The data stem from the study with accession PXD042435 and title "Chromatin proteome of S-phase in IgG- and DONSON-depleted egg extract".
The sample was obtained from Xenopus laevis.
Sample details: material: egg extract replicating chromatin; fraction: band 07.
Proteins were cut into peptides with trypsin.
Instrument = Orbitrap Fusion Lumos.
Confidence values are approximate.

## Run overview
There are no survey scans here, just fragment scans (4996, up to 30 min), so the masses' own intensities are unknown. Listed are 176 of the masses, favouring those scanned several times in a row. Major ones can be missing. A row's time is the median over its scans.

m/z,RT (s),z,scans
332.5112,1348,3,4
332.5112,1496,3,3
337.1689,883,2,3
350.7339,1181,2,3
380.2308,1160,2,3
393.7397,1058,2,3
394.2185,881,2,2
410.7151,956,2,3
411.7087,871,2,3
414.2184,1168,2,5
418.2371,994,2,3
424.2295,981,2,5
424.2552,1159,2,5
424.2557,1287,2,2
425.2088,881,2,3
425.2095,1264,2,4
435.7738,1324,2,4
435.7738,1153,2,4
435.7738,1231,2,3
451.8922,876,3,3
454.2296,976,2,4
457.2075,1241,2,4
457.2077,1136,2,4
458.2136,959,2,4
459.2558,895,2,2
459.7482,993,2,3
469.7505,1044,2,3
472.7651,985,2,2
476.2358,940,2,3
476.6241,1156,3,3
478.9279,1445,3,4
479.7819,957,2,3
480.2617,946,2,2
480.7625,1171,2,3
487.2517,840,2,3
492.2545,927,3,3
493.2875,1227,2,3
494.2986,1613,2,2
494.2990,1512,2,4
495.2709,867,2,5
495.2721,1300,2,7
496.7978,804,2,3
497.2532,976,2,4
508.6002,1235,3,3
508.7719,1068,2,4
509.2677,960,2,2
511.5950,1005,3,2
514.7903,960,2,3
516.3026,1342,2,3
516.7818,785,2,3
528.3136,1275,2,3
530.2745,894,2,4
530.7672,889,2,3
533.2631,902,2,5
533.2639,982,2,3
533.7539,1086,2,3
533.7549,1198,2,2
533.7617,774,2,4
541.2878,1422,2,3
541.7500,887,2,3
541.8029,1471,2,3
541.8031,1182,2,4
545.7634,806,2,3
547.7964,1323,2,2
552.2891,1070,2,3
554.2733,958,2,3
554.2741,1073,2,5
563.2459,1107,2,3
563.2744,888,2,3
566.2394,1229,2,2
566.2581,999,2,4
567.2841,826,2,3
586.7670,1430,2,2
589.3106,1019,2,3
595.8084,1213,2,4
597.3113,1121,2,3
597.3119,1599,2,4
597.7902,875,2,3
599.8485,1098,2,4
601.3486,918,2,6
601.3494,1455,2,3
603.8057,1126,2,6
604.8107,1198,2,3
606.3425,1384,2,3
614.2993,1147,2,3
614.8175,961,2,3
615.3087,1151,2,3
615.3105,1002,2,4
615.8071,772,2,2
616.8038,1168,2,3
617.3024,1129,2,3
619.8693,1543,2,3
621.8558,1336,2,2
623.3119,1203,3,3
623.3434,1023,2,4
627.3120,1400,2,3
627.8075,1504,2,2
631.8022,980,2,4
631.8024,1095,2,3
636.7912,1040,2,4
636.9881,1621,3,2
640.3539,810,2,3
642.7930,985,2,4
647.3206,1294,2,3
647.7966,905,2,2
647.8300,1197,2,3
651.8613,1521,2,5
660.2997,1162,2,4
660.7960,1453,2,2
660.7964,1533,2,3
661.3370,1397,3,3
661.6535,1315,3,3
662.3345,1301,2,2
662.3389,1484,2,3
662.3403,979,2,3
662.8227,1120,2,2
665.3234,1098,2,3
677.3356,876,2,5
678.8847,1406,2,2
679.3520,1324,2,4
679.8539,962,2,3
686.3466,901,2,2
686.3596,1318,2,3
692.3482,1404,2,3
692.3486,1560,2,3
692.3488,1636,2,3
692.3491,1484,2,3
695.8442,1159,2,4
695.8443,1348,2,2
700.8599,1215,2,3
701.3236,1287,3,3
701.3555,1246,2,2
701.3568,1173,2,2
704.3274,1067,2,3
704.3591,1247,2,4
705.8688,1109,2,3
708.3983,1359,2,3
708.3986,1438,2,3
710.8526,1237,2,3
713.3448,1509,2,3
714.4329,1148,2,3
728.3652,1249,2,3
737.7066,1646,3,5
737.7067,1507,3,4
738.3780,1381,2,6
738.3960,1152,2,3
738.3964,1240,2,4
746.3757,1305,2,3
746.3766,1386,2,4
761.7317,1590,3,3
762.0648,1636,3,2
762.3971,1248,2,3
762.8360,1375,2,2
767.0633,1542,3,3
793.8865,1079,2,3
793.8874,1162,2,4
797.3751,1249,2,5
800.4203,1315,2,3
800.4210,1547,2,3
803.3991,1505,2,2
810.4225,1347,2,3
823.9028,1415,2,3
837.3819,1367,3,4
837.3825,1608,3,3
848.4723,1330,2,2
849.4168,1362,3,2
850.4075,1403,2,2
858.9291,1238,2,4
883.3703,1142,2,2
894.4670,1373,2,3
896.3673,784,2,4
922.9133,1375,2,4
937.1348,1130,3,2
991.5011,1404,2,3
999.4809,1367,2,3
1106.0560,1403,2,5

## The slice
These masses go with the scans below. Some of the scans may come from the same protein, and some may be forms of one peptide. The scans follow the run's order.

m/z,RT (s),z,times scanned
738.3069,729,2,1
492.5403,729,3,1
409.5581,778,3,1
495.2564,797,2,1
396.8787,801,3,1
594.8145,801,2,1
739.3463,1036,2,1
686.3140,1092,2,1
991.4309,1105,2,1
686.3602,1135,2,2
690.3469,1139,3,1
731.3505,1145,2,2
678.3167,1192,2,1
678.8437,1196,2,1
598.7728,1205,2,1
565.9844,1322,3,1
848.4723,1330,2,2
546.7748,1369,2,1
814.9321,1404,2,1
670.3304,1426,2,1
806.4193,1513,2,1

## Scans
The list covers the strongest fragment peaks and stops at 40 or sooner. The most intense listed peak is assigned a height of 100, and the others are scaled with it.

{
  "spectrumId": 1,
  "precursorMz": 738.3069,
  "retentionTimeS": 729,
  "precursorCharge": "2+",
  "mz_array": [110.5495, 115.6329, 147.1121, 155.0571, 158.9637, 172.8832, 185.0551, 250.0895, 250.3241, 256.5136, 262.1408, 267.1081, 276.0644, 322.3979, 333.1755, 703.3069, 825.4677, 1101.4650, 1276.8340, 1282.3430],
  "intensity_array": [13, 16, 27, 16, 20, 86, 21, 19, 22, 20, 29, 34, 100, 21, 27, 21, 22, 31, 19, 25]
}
Likeliest peptide: C(+57.02)DVSDNHSEVADK (prob. 90%)
What each peak is: {"y1": 147.11, "y2": 262.14, "y3": 333.18, "y10": 1101.47, "b2": 276.06}

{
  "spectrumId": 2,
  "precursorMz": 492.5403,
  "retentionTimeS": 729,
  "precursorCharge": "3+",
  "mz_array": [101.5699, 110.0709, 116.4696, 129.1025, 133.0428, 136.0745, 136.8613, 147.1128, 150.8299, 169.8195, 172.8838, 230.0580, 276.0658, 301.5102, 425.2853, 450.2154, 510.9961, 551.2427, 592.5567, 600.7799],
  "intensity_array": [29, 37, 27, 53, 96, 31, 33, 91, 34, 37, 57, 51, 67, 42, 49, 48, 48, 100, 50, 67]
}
Likeliest peptide: C(+57.02)DVSDNHSEVADK (prob. 90%)
What each peak is: {"y1": 147.11, "y8++": 450.22, "y10++": 551.24, "y11++": 600.78, "b2": 276.07, "y1-H2O": 129.10, "a1": 133.04, "imm. H": 110.07}

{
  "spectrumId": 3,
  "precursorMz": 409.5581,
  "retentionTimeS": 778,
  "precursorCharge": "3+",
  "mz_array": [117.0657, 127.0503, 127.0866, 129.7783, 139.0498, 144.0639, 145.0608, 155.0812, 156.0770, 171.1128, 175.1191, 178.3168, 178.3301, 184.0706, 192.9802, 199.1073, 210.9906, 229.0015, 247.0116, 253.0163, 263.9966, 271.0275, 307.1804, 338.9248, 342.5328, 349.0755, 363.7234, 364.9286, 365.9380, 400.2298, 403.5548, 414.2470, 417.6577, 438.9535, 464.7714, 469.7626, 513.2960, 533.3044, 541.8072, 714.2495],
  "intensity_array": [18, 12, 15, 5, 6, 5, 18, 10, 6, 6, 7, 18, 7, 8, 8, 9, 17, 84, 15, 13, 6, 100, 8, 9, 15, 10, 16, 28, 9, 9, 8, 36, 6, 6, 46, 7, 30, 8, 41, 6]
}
Likeliest peptide: GSGPTTLGRPQR (prob. 99%)
What each peak is: {"y1": 175.12, "y3": 400.23, "y5++": 307.18, "y6++": 363.72, "y7++": 414.25, "y8++": 464.77, "y9++": 513.30, "y9+++": 342.53, "y10++": 541.81, "b2": 145.06, "b2-H2O": 127.05, "b3-H2O": 184.07, "a2": 117.07, "parent-H2O+++": 403.55}

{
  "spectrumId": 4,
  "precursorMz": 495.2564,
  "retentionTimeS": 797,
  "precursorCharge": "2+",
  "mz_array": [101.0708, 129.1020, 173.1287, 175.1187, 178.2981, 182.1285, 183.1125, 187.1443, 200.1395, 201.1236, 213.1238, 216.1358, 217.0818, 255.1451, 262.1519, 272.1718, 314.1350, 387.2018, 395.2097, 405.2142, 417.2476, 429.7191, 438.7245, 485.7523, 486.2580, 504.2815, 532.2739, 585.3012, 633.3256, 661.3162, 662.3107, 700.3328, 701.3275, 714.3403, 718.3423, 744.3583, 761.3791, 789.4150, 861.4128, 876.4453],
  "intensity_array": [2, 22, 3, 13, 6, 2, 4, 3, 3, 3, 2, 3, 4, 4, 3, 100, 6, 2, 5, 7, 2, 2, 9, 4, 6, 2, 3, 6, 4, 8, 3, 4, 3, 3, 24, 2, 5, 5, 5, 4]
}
Likeliest peptide: KFEPTDPR (prob. 99%)
What each peak is: {"y1": 175.12, "y2": 272.17, "y3": 387.20, "y5": 585.30, "y6": 714.34, "y7": 861.41, "b3": 405.21, "b6": 718.34, "y2-NH3": 255.15, "b6-H2O": 700.33, "parent-H2O++": 486.26, "internal TD": 217.08, "internal PTD": 314.14}

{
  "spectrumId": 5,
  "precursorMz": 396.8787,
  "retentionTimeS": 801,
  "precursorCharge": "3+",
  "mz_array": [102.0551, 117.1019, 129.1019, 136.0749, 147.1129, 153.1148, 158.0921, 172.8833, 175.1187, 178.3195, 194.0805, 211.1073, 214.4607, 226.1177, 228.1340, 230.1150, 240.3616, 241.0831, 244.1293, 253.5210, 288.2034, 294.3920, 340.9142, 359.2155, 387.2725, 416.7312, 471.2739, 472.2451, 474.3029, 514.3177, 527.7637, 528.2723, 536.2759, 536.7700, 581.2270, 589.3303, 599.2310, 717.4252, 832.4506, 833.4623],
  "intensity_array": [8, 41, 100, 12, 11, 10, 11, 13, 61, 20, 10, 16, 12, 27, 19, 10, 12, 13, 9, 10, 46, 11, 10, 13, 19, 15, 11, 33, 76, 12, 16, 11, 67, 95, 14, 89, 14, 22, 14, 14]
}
Likeliest peptide: VQEDKDSVLR (prob. 99%)
What each peak is: {"y1": 175.12, "y2": 288.20, "y3": 387.27, "y4": 474.30, "y5": 589.33, "y6": 717.43, "y6++": 359.22, "y7": 832.45, "y7++": 416.73, "b2": 228.13, "y1-NH3": 158.09, "y8-H2O++": 472.25, "y9-H2O++": 536.28, "y9-NH3++": 536.77, "b2-NH3": 211.11, "internal DK": 244.13, "imm. E": 102.06}

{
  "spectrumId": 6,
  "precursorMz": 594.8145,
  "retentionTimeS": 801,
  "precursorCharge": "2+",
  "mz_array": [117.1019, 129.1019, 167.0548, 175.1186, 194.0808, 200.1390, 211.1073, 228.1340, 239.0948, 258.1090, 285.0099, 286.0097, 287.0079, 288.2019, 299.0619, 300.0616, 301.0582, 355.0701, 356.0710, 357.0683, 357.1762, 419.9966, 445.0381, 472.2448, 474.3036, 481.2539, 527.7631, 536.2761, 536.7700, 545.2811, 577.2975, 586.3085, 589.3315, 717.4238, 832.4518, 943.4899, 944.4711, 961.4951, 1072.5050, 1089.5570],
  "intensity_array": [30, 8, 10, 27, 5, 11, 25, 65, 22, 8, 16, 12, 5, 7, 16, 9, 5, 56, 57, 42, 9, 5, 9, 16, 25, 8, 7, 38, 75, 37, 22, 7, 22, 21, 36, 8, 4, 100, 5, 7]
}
The same neutral mass as scan 5, at another charge and at about the same time. Shared peaks include that scan's b2, y1, y2, y4, y5, y6 and y7.
Likeliest peptide: VQEDKDSVLR (prob. 99%)
What each peak is: {"y1": 175.12, "y2": 288.20, "y4": 474.30, "y5": 589.33, "y6": 717.42, "y7": 832.45, "y8": 961.50, "y8++": 481.25, "y9": 1089.56, "y9++": 545.28, "b2": 228.13, "b3": 357.18, "y8-H2O": 943.49, "y8-NH3": 944.47, "y8-H2O++": 472.24, "y9-H2O++": 536.28, "y9-NH3++": 536.77, "b2-NH3": 211.11, "a2": 200.14, "parent-NH3++": 586.31, "internal QE": 258.11}

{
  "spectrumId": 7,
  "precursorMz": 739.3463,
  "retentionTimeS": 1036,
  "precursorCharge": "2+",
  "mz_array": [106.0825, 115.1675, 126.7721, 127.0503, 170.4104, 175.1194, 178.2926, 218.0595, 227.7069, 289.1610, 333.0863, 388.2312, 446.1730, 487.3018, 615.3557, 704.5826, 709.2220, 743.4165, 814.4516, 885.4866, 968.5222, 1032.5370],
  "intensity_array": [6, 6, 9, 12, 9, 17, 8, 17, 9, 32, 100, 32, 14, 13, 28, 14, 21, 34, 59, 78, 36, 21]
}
Likeliest peptide: C(+57.02)GDLM(+15.99)AAQQVVNR (prob. 99%)
What each peak is: {"y1": 175.12, "y2": 289.16, "y3": 388.23, "y4": 487.30, "y5": 615.36, "y6": 743.42, "y7": 814.45, "y8": 885.49, "y9": 1032.54, "b2": 218.06, "b3": 333.09, "b4": 446.17, "y9-CH4SO": 968.52}

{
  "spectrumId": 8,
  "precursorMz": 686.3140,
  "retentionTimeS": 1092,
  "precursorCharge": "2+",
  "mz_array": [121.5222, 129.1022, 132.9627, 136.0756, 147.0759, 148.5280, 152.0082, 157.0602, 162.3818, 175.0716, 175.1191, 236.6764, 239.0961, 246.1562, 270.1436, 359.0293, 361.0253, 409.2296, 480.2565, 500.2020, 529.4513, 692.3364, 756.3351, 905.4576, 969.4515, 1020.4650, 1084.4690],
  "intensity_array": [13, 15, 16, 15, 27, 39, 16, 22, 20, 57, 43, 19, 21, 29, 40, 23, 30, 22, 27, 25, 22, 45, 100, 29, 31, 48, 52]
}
Likeliest peptide: SSLDNVEM(+15.99)AYAR (prob. 99%)
What each peak is: {"y1": 175.12, "y2": 246.16, "y4": 480.26, "y6": 756.34, "y8": 969.45, "y9": 1084.47, "b2": 175.07, "y6-CH4SO": 692.34, "b2-H2O": 157.06, "b3-H2O": 270.14, "b5-NH3": 500.20, "a2": 147.08, "imm. Y": 136.08}

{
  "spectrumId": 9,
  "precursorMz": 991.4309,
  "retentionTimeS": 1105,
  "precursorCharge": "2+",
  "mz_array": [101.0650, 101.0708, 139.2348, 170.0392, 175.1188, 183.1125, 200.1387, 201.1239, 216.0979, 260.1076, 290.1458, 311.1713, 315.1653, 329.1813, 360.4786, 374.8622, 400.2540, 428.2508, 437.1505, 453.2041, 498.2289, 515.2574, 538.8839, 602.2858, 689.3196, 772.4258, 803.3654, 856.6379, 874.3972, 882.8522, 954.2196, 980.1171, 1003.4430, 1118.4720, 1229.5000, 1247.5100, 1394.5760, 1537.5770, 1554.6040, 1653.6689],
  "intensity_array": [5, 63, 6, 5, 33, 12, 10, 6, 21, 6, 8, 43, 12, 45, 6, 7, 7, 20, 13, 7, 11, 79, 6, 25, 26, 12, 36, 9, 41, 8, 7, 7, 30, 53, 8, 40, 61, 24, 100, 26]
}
Likeliest peptide: LSQVC(+57.02)FEDEANSSPQDR (prob. 99%)
What each peak is: {"y1": 175.12, "y2": 290.15, "y4": 515.26, "y5": 602.29, "y6": 689.32, "y7": 803.37, "y8": 874.40, "y9": 1003.44, "y10": 1118.47, "y11": 1247.51, "y12": 1394.58, "y13": 1554.60, "y14": 1653.67, "b2": 201.12, "b3": 329.18, "b4": 428.25, "y4-NH3": 498.23, "y11-H2O": 1229.50, "y13-NH3": 1537.58, "y15-NH3++": 882.85, "b2-H2O": 183.11, "b3-H2O": 311.17, "a4": 400.25, "internal SQ": 216.10, "internal VC(+57.02)": 260.11, "internal SQV": 315.17, "internal C(+57.02)FE": 437.15, "imm. Q": 101.07}

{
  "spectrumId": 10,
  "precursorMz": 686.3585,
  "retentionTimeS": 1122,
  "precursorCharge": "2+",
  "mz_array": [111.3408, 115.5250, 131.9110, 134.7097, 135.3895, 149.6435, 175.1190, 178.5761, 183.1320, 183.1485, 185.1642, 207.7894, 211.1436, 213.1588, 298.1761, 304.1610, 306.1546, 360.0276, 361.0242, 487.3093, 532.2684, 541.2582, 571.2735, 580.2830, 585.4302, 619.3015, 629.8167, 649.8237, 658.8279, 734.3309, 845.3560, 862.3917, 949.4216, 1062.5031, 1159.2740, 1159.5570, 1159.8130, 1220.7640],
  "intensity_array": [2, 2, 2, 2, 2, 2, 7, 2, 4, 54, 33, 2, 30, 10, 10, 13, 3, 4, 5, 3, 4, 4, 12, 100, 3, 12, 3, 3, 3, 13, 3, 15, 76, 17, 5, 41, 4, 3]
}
Likeliest peptide: LVPLSQDSVEER (prob. 99%)
What each peak is: {"y1": 175.12, "y2": 304.16, "y4": 532.27, "y5": 619.30, "y6": 734.33, "y7": 862.39, "y8": 949.42, "y9": 1062.50, "y10": 1159.56, "y10++": 580.28, "y11++": 629.82, "b2": 213.16, "y7-NH3": 845.36, "y10-H2O++": 571.27, "a2": 185.16, "internal PL-CO": 183.15, "internal PL": 211.14, "internal PLS": 298.18, "internal PLSQD": 541.26}

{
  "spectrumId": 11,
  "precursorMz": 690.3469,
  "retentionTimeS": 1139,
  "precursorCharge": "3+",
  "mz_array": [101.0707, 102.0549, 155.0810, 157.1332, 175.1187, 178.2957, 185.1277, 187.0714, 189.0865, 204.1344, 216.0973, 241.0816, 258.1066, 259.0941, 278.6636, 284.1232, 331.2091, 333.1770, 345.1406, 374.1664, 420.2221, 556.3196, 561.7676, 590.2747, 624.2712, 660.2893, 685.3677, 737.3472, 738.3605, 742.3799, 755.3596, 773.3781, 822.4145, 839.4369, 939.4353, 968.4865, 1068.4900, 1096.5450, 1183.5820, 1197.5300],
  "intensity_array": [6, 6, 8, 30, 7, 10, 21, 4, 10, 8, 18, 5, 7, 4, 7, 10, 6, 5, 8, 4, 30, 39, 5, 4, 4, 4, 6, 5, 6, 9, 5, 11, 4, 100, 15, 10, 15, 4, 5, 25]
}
Likeliest peptide: STGQSAQLLSQEPGEPQGVR (prob. 99%)
What each peak is: {"y1": 175.12, "y3": 331.21, "y5": 556.32, "y5++": 278.66, "y6": 685.37, "y7": 742.38, "y8": 839.44, "y8++": 420.22, "y9": 968.49, "y10": 1096.55, "b2": 189.09, "b4": 374.17, "b7": 660.29, "b8": 773.38, "y8-NH3": 822.41, "internal PG": 155.08, "internal GE": 187.07, "internal QS": 216.10, "internal QE": 258.11, "internal EPG": 284.12, "internal SQE": 345.14, "imm. Q": 101.07, "imm. E": 102.05}
Apparently also in the isolation window: ALEESNYELEGK (2+), giving b2 185.13, y2 204.13, y3 333.18, y8 939.44, y9 1068.49, y10 1197.53

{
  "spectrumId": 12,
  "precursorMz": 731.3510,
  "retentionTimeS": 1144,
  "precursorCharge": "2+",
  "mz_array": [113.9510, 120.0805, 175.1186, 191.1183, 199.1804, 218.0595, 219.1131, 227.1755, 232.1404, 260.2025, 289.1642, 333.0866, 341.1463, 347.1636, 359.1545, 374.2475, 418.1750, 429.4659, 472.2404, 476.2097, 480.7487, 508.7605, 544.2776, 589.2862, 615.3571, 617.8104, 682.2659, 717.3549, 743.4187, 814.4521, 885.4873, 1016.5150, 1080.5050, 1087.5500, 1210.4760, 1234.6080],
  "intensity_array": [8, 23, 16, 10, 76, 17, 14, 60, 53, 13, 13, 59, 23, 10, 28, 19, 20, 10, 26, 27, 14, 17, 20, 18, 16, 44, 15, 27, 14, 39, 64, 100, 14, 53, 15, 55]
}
Compared with scan 7, this peptide measures about 15.99 Da lighter. Recurring here: that scan's b2, b3, y1, y2, y5, y6, y7 and y8.
Likeliest peptide: C(+57.02)GDLMAAQQVVNR (prob. 99%)
What each peak is: {"y1": 175.12, "y2": 289.16, "y5": 615.36, "y6": 743.42, "y7": 814.45, "y8": 885.49, "b2": 218.06, "b3": 333.09}

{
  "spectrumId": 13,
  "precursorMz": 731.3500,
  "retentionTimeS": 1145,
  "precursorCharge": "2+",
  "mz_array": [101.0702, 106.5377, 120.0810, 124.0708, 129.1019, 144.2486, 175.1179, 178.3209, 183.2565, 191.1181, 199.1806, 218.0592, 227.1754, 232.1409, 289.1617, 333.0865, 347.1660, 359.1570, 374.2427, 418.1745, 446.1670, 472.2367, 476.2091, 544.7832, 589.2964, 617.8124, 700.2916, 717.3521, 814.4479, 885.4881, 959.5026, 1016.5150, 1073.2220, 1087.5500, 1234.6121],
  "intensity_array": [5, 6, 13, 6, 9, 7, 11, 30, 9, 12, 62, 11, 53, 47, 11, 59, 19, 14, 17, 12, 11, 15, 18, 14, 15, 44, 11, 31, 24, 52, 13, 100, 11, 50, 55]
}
Same precursor as scan 12 and at about the same time. Recurring here: scan 12's b2, b3, y1, y2, y7 and y8.
Likeliest peptide: C(+57.02)GDLMAAQQVVNR (prob. 99%)
What each peak is: {"y1": 175.12, "y2": 289.16, "y7": 814.45, "y8": 885.49, "y9": 1016.52, "b2": 218.06, "b3": 333.09, "b4": 446.17, "a4": 418.17, "imm. Q": 101.07}

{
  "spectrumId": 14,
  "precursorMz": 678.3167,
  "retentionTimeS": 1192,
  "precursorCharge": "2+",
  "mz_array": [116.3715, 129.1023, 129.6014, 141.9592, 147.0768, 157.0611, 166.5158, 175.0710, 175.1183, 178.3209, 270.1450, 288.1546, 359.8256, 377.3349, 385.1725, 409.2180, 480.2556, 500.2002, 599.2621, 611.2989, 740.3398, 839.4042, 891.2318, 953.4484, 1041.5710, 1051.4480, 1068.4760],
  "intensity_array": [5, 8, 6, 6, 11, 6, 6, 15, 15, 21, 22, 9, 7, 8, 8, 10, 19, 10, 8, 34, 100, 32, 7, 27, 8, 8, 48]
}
Relative to scan 8, this peptide measures about 15.99 Da lighter. Recurring here: that scan's b2, y1 and y4. Moved by the same mass: that scan's y6 to 740.34, y8 to 953.45, y9 to 1068.48.
Likeliest peptide: SSLDNVEMAYAR (prob. 99%)
What each peak is: {"y1": 175.12, "y3": 409.22, "y4": 480.26, "y5": 611.30, "y6": 740.34, "y7": 839.40, "y8": 953.45, "y9": 1068.48, "b2": 175.07, "b3": 288.15, "y9-NH3": 1051.45, "b2-H2O": 157.06, "b3-H2O": 270.15, "b4-H2O": 385.17, "b5-NH3": 500.20, "b6-NH3": 599.26, "a2": 147.08}

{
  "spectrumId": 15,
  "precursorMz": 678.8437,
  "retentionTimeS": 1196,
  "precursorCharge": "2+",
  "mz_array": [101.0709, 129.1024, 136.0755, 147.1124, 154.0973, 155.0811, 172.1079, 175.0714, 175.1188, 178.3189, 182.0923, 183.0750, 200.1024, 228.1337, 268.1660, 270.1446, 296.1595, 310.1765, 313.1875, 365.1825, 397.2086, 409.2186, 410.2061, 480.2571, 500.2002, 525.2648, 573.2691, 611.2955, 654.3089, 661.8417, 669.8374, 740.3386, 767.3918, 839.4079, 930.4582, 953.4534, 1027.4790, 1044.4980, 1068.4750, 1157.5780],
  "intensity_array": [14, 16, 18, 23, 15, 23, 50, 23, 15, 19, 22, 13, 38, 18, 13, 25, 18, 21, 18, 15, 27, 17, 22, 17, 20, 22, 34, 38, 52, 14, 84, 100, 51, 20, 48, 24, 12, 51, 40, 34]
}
Likeliest peptide: QALNYLEQSYK (prob. 99%)
What each peak is: {"y1": 147.11, "y2": 310.18, "y3": 397.21, "y4": 525.26, "y5": 654.31, "y6": 767.39, "y7": 930.46, "y8": 1044.50, "y9": 1157.58, "b2": 200.10, "b3": 313.19, "y1-H2O": 129.10, "y8-NH3": 1027.48, "b2-H2O": 182.09, "b2-NH3": 183.08, "b3-NH3": 296.16, "b4-H2O": 409.22, "b4-NH3": 410.21, "b5-NH3": 573.27, "a1": 101.07, "a2": 172.11, "parent-H2O++": 669.84, "internal LN": 228.13, "imm. Y": 136.08}
Apparently also in the isolation window: SSLDNVEMAYAR (2+), giving b2 175.07, y1 175.12, y4 480.26, y5 611.30, y6 740.34, y7 839.41, y8 953.45, y9 1068.48

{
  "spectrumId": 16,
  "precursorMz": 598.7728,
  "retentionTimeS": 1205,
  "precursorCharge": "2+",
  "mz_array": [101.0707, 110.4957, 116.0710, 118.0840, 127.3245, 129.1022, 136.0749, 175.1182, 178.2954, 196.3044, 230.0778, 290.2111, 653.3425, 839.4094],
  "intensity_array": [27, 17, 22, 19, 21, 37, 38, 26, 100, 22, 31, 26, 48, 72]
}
Likeliest peptide: DNQGESMFLR (prob. 90%)
What each peak is: {"y1": 175.12, "y5": 653.34, "y7": 839.41, "b2": 230.08, "imm. Q": 101.07}

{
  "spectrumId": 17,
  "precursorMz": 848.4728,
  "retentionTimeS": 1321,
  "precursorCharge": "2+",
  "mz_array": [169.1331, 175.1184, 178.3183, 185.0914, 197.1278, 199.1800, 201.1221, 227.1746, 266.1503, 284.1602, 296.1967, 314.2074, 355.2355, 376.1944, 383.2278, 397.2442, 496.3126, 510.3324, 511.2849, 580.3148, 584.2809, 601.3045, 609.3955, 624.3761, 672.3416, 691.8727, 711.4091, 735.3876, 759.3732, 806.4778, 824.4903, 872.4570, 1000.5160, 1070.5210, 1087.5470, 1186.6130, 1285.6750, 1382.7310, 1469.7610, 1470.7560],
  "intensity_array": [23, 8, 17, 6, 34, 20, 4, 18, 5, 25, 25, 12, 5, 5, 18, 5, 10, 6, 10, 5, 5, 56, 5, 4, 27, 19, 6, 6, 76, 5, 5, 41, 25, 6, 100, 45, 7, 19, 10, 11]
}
Likeliest peptide: LLSPVVSQISAPQSNR (prob. 99%)
What each peak is: {"y1": 175.12, "y3": 376.19, "y5": 601.30, "y6": 672.34, "y7": 759.37, "y8": 872.46, "y9": 1000.52, "y10": 1087.55, "y11": 1186.61, "y12": 1285.68, "y13": 1382.73, "y13++": 691.87, "y14": 1469.76, "y14++": 735.39, "b2": 227.17, "b3": 314.21, "b5": 510.33, "b6": 609.40, "b8": 824.49, "y5-NH3": 584.28, "y10-NH3": 1070.52, "b3-H2O": 296.20, "b8-H2O": 806.48, "a2": 199.18, "internal PV-CO": 169.13, "internal SP": 185.09, "internal PV": 197.13, "internal LS": 201.12, "internal SPV-H2O": 266.15, "internal SPV": 284.16, "internal SPVV": 383.23, "internal LSPV": 397.24, "internal PVVSQ": 511.28, "y14 isotope": 1470.76}

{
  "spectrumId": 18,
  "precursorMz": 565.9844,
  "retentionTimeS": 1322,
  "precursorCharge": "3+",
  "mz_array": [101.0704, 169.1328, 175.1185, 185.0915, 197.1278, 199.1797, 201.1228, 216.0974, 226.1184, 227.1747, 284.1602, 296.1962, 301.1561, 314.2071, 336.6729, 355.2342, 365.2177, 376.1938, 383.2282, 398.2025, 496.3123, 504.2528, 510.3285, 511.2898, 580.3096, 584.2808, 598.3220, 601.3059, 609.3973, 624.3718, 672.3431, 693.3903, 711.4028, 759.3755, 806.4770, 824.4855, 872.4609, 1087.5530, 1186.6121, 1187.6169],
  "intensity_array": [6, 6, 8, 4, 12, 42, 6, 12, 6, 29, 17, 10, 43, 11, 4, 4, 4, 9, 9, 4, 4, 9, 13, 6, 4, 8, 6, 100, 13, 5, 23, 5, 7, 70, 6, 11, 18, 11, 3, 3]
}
The same neutral mass as scan 17, in a different charge state and at about the same time. The peaks in common include that scan's y1, y3, y5, y6, y7, y8, y10 and y11.
Likeliest peptide: LLSPVVSQISAPQSNR (prob. 99%)
What each peak is: {"y1": 175.12, "y3": 376.19, "y4": 504.25, "y5": 601.31, "y5++": 301.16, "y6": 672.34, "y6++": 336.67, "y7": 759.38, "y8": 872.46, "y10": 1087.55, "y11": 1186.61, "b2": 227.17, "b3": 314.21, "b5": 510.33, "b6": 609.40, "b8": 824.49, "y5-NH3": 584.28, "b3-H2O": 296.20, "b8-H2O": 806.48, "a2": 199.18, "internal PV-CO": 169.13, "internal SP": 185.09, "internal PV": 197.13, "internal LS": 201.12, "internal SQ": 216.10, "internal PQ": 226.12, "internal SPV": 284.16, "internal SPVV": 383.23, "internal PVVSQ": 511.29, "internal PVVSQI": 624.37, "imm. Q": 101.07, "y11 isotope": 1187.62}

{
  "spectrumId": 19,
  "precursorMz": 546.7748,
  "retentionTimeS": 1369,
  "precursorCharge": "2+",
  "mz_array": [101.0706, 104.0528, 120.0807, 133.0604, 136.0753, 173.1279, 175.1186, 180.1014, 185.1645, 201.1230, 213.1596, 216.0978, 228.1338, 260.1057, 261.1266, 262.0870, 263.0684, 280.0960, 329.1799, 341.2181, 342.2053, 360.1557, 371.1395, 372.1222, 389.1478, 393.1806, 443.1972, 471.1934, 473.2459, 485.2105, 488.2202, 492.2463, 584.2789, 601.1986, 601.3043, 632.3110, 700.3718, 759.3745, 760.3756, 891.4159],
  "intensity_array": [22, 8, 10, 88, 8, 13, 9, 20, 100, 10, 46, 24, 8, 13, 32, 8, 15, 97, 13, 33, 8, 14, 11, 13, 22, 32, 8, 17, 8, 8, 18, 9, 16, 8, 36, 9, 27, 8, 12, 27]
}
Likeliest peptide: LVQMEVLM(+15.99)N (prob. 99%)
What each peak is: {"y1": 133.06, "y2": 280.10, "y3": 393.18, "y4": 492.25, "b2": 213.16, "b3": 341.22, "b5": 601.30, "b6": 700.37, "y2-CH4SO": 216.10, "y2-H2O": 262.09, "y2-NH3": 263.07, "y3-CH4SO": 329.18, "b5-NH3": 584.28, "a2": 185.16, "internal VQ": 228.13, "internal QM": 260.11, "internal LM(+15.99)": 261.13, "internal MEV": 360.16, "internal QME-H2O": 371.14, "internal QME": 389.15, "internal MEVL": 473.25, "internal VQME": 488.22, "imm. Q": 101.07, "imm. M": 104.05}

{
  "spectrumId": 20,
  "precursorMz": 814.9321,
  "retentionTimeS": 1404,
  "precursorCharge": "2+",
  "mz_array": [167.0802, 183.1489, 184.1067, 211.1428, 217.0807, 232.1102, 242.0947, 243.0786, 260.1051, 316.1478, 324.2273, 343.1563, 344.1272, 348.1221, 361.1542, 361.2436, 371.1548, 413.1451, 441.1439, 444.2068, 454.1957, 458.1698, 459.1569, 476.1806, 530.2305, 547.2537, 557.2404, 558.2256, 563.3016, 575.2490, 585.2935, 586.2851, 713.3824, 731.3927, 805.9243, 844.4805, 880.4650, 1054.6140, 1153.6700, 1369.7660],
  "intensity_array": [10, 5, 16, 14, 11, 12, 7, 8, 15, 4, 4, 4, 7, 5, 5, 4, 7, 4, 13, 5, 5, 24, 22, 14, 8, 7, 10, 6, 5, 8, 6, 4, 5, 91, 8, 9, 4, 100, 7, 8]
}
Likeliest peptide: QMTDVPLIPASDTLK (prob. 99%)
What each peak is: {"y3": 361.24, "y5": 563.30, "y7": 731.39, "y8": 844.48, "y10": 1054.61, "y11": 1153.67, "y13": 1369.77, "b2": 260.11, "b3": 361.15, "b4": 476.18, "b5": 575.25, "y7-H2O": 713.38, "b2-H2O": 242.09, "b2-NH3": 243.08, "b3-NH3": 344.13, "b4-H2O": 458.17, "b4-NH3": 459.16, "b5-H2O": 557.24, "b5-NH3": 558.23, "b8-H2O": 880.47, "a2": 232.11, "a5": 547.25, "parent-H2O++": 805.92, "internal PL-CO": 183.15, "internal PL": 211.14, "internal TD": 217.08, "internal TDV": 316.15, "internal PLI": 324.23, "internal MTD": 348.12, "internal PASD": 371.15}

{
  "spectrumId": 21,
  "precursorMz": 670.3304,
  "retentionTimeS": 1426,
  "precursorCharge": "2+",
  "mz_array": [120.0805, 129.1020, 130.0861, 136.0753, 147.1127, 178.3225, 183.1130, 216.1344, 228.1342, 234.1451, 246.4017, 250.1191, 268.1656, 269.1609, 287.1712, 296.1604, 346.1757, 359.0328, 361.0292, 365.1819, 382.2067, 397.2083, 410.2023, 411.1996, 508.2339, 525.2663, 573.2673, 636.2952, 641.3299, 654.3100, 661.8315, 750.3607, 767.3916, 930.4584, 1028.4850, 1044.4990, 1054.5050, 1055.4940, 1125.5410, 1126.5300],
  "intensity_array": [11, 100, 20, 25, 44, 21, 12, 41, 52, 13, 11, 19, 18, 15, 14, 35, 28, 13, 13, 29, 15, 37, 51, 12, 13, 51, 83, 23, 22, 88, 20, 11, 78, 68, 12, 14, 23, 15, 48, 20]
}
Relative to scan 15, this peptide measures about 17.03 Da lighter. Recurring here: that scan's y1, y3, y4, y5, y6, y7 and y8. Moved by the same mass: that scan's b3 to 296.16.
Likeliest peptide: (-17.03)-QALNYLEQSYK (prob. 98%)
What each peak is: {"y1": 147.11, "y3": 397.21, "y4": 525.27, "y5": 654.31, "y6": 767.39, "y7": 930.46, "y8": 1044.50, "b3": 296.16, "b4": 410.20, "b5": 573.27, "y1-H2O": 129.10, "y1-NH3": 130.09, "y5-H2O": 636.30, "y6-NH3": 750.36, "a3": 268.17, "a4": 382.21, "internal LN": 228.13, "imm. Y": 136.08}

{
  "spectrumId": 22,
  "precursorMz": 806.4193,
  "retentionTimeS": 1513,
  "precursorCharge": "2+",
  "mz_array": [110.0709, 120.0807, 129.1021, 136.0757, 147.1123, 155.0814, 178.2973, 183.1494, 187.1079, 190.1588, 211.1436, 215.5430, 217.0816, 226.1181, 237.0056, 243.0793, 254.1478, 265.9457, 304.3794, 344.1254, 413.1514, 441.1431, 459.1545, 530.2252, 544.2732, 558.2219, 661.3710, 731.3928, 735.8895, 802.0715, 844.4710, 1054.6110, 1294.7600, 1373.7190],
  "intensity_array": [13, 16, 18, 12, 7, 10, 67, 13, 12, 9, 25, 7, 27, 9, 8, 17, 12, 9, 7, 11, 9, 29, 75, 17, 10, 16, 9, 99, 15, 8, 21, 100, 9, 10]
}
Compared with scan 20, the neutral mass is about 17.03 Da lighter. Shared peaks include scan 20's y7, y8 and y10. Moved by the same mass: scan 20's b2 to 243.08, b3 to 344.13, b4 to 459.15, b5 to 558.22.
Likeliest peptide: (-17.03)-QMTDVPLIPASDTLK (prob. 99%)
What each peak is: {"y1": 147.11, "y7": 731.39, "y8": 844.47, "y10": 1054.61, "b2": 243.08, "b3": 344.13, "b4": 459.15, "b5": 558.22, "y1-H2O": 129.10, "b4-H2O": 441.14, "a5": 530.23, "internal PL-CO": 183.15, "internal PL": 211.14, "internal TD": 217.08}

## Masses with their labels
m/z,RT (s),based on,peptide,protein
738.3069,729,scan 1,C(+57.02)DVSDNHSEVADK,nup93
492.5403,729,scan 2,C(+57.02)DVSDNHSEVADK,nup93
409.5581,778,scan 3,GSGPTTLGRPQR,nup93
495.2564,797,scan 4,KFEPTDPR,nup93
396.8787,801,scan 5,VQEDKDSVLR,nup93
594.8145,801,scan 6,VQEDKDSVLR,nup93
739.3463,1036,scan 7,C(+57.02)GDLM(+15.99)AAQQVVNR,nup93
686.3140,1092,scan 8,SSLDNVEM(+15.99)AYAR,nup93
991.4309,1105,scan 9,LSQVC(+57.02)FEDEANSSPQDR,nup93
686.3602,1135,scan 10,LVPLSQDSVEER,nup93
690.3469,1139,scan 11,STGQSAQLLSQEPGEPQGVR,nup93
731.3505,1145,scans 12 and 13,C(+57.02)GDLMAAQQVVNR,nup93
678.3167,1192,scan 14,SSLDNVEMAYAR,nup93
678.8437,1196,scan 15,QALNYLEQSYK,nup93
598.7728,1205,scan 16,DNQGESMFLR,nup93
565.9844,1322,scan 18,LLSPVVSQISAPQSNR,nup93
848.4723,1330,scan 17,LLSPVVSQISAPQSNR,nup93
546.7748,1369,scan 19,LVQMEVLM(+15.99)N,nup93
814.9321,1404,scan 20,QMTDVPLIPASDTLK,nup93
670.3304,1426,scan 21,(-17.03)-QALNYLEQSYK,nup93
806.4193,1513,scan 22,(-17.03)-QMTDVPLIPASDTLK,nup93

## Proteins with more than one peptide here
- Scans 1, 2, 3, 4, 5, 6, 7, 8, 9, 10, 11, 12, 13, 14, 15, 16, 17, 18, 19, 20, 21 and 22: 14 peptides of Nuclear pore complex protein Nup93 (nup93, Q7ZX96). These scans cover residues 176-187, 230-244, 258-268, 329-341, 398-410, 419-435, 506-525, 539-546, 560-569, 646-661, 720-731, 766-787 and 812-820 of its 820 residues.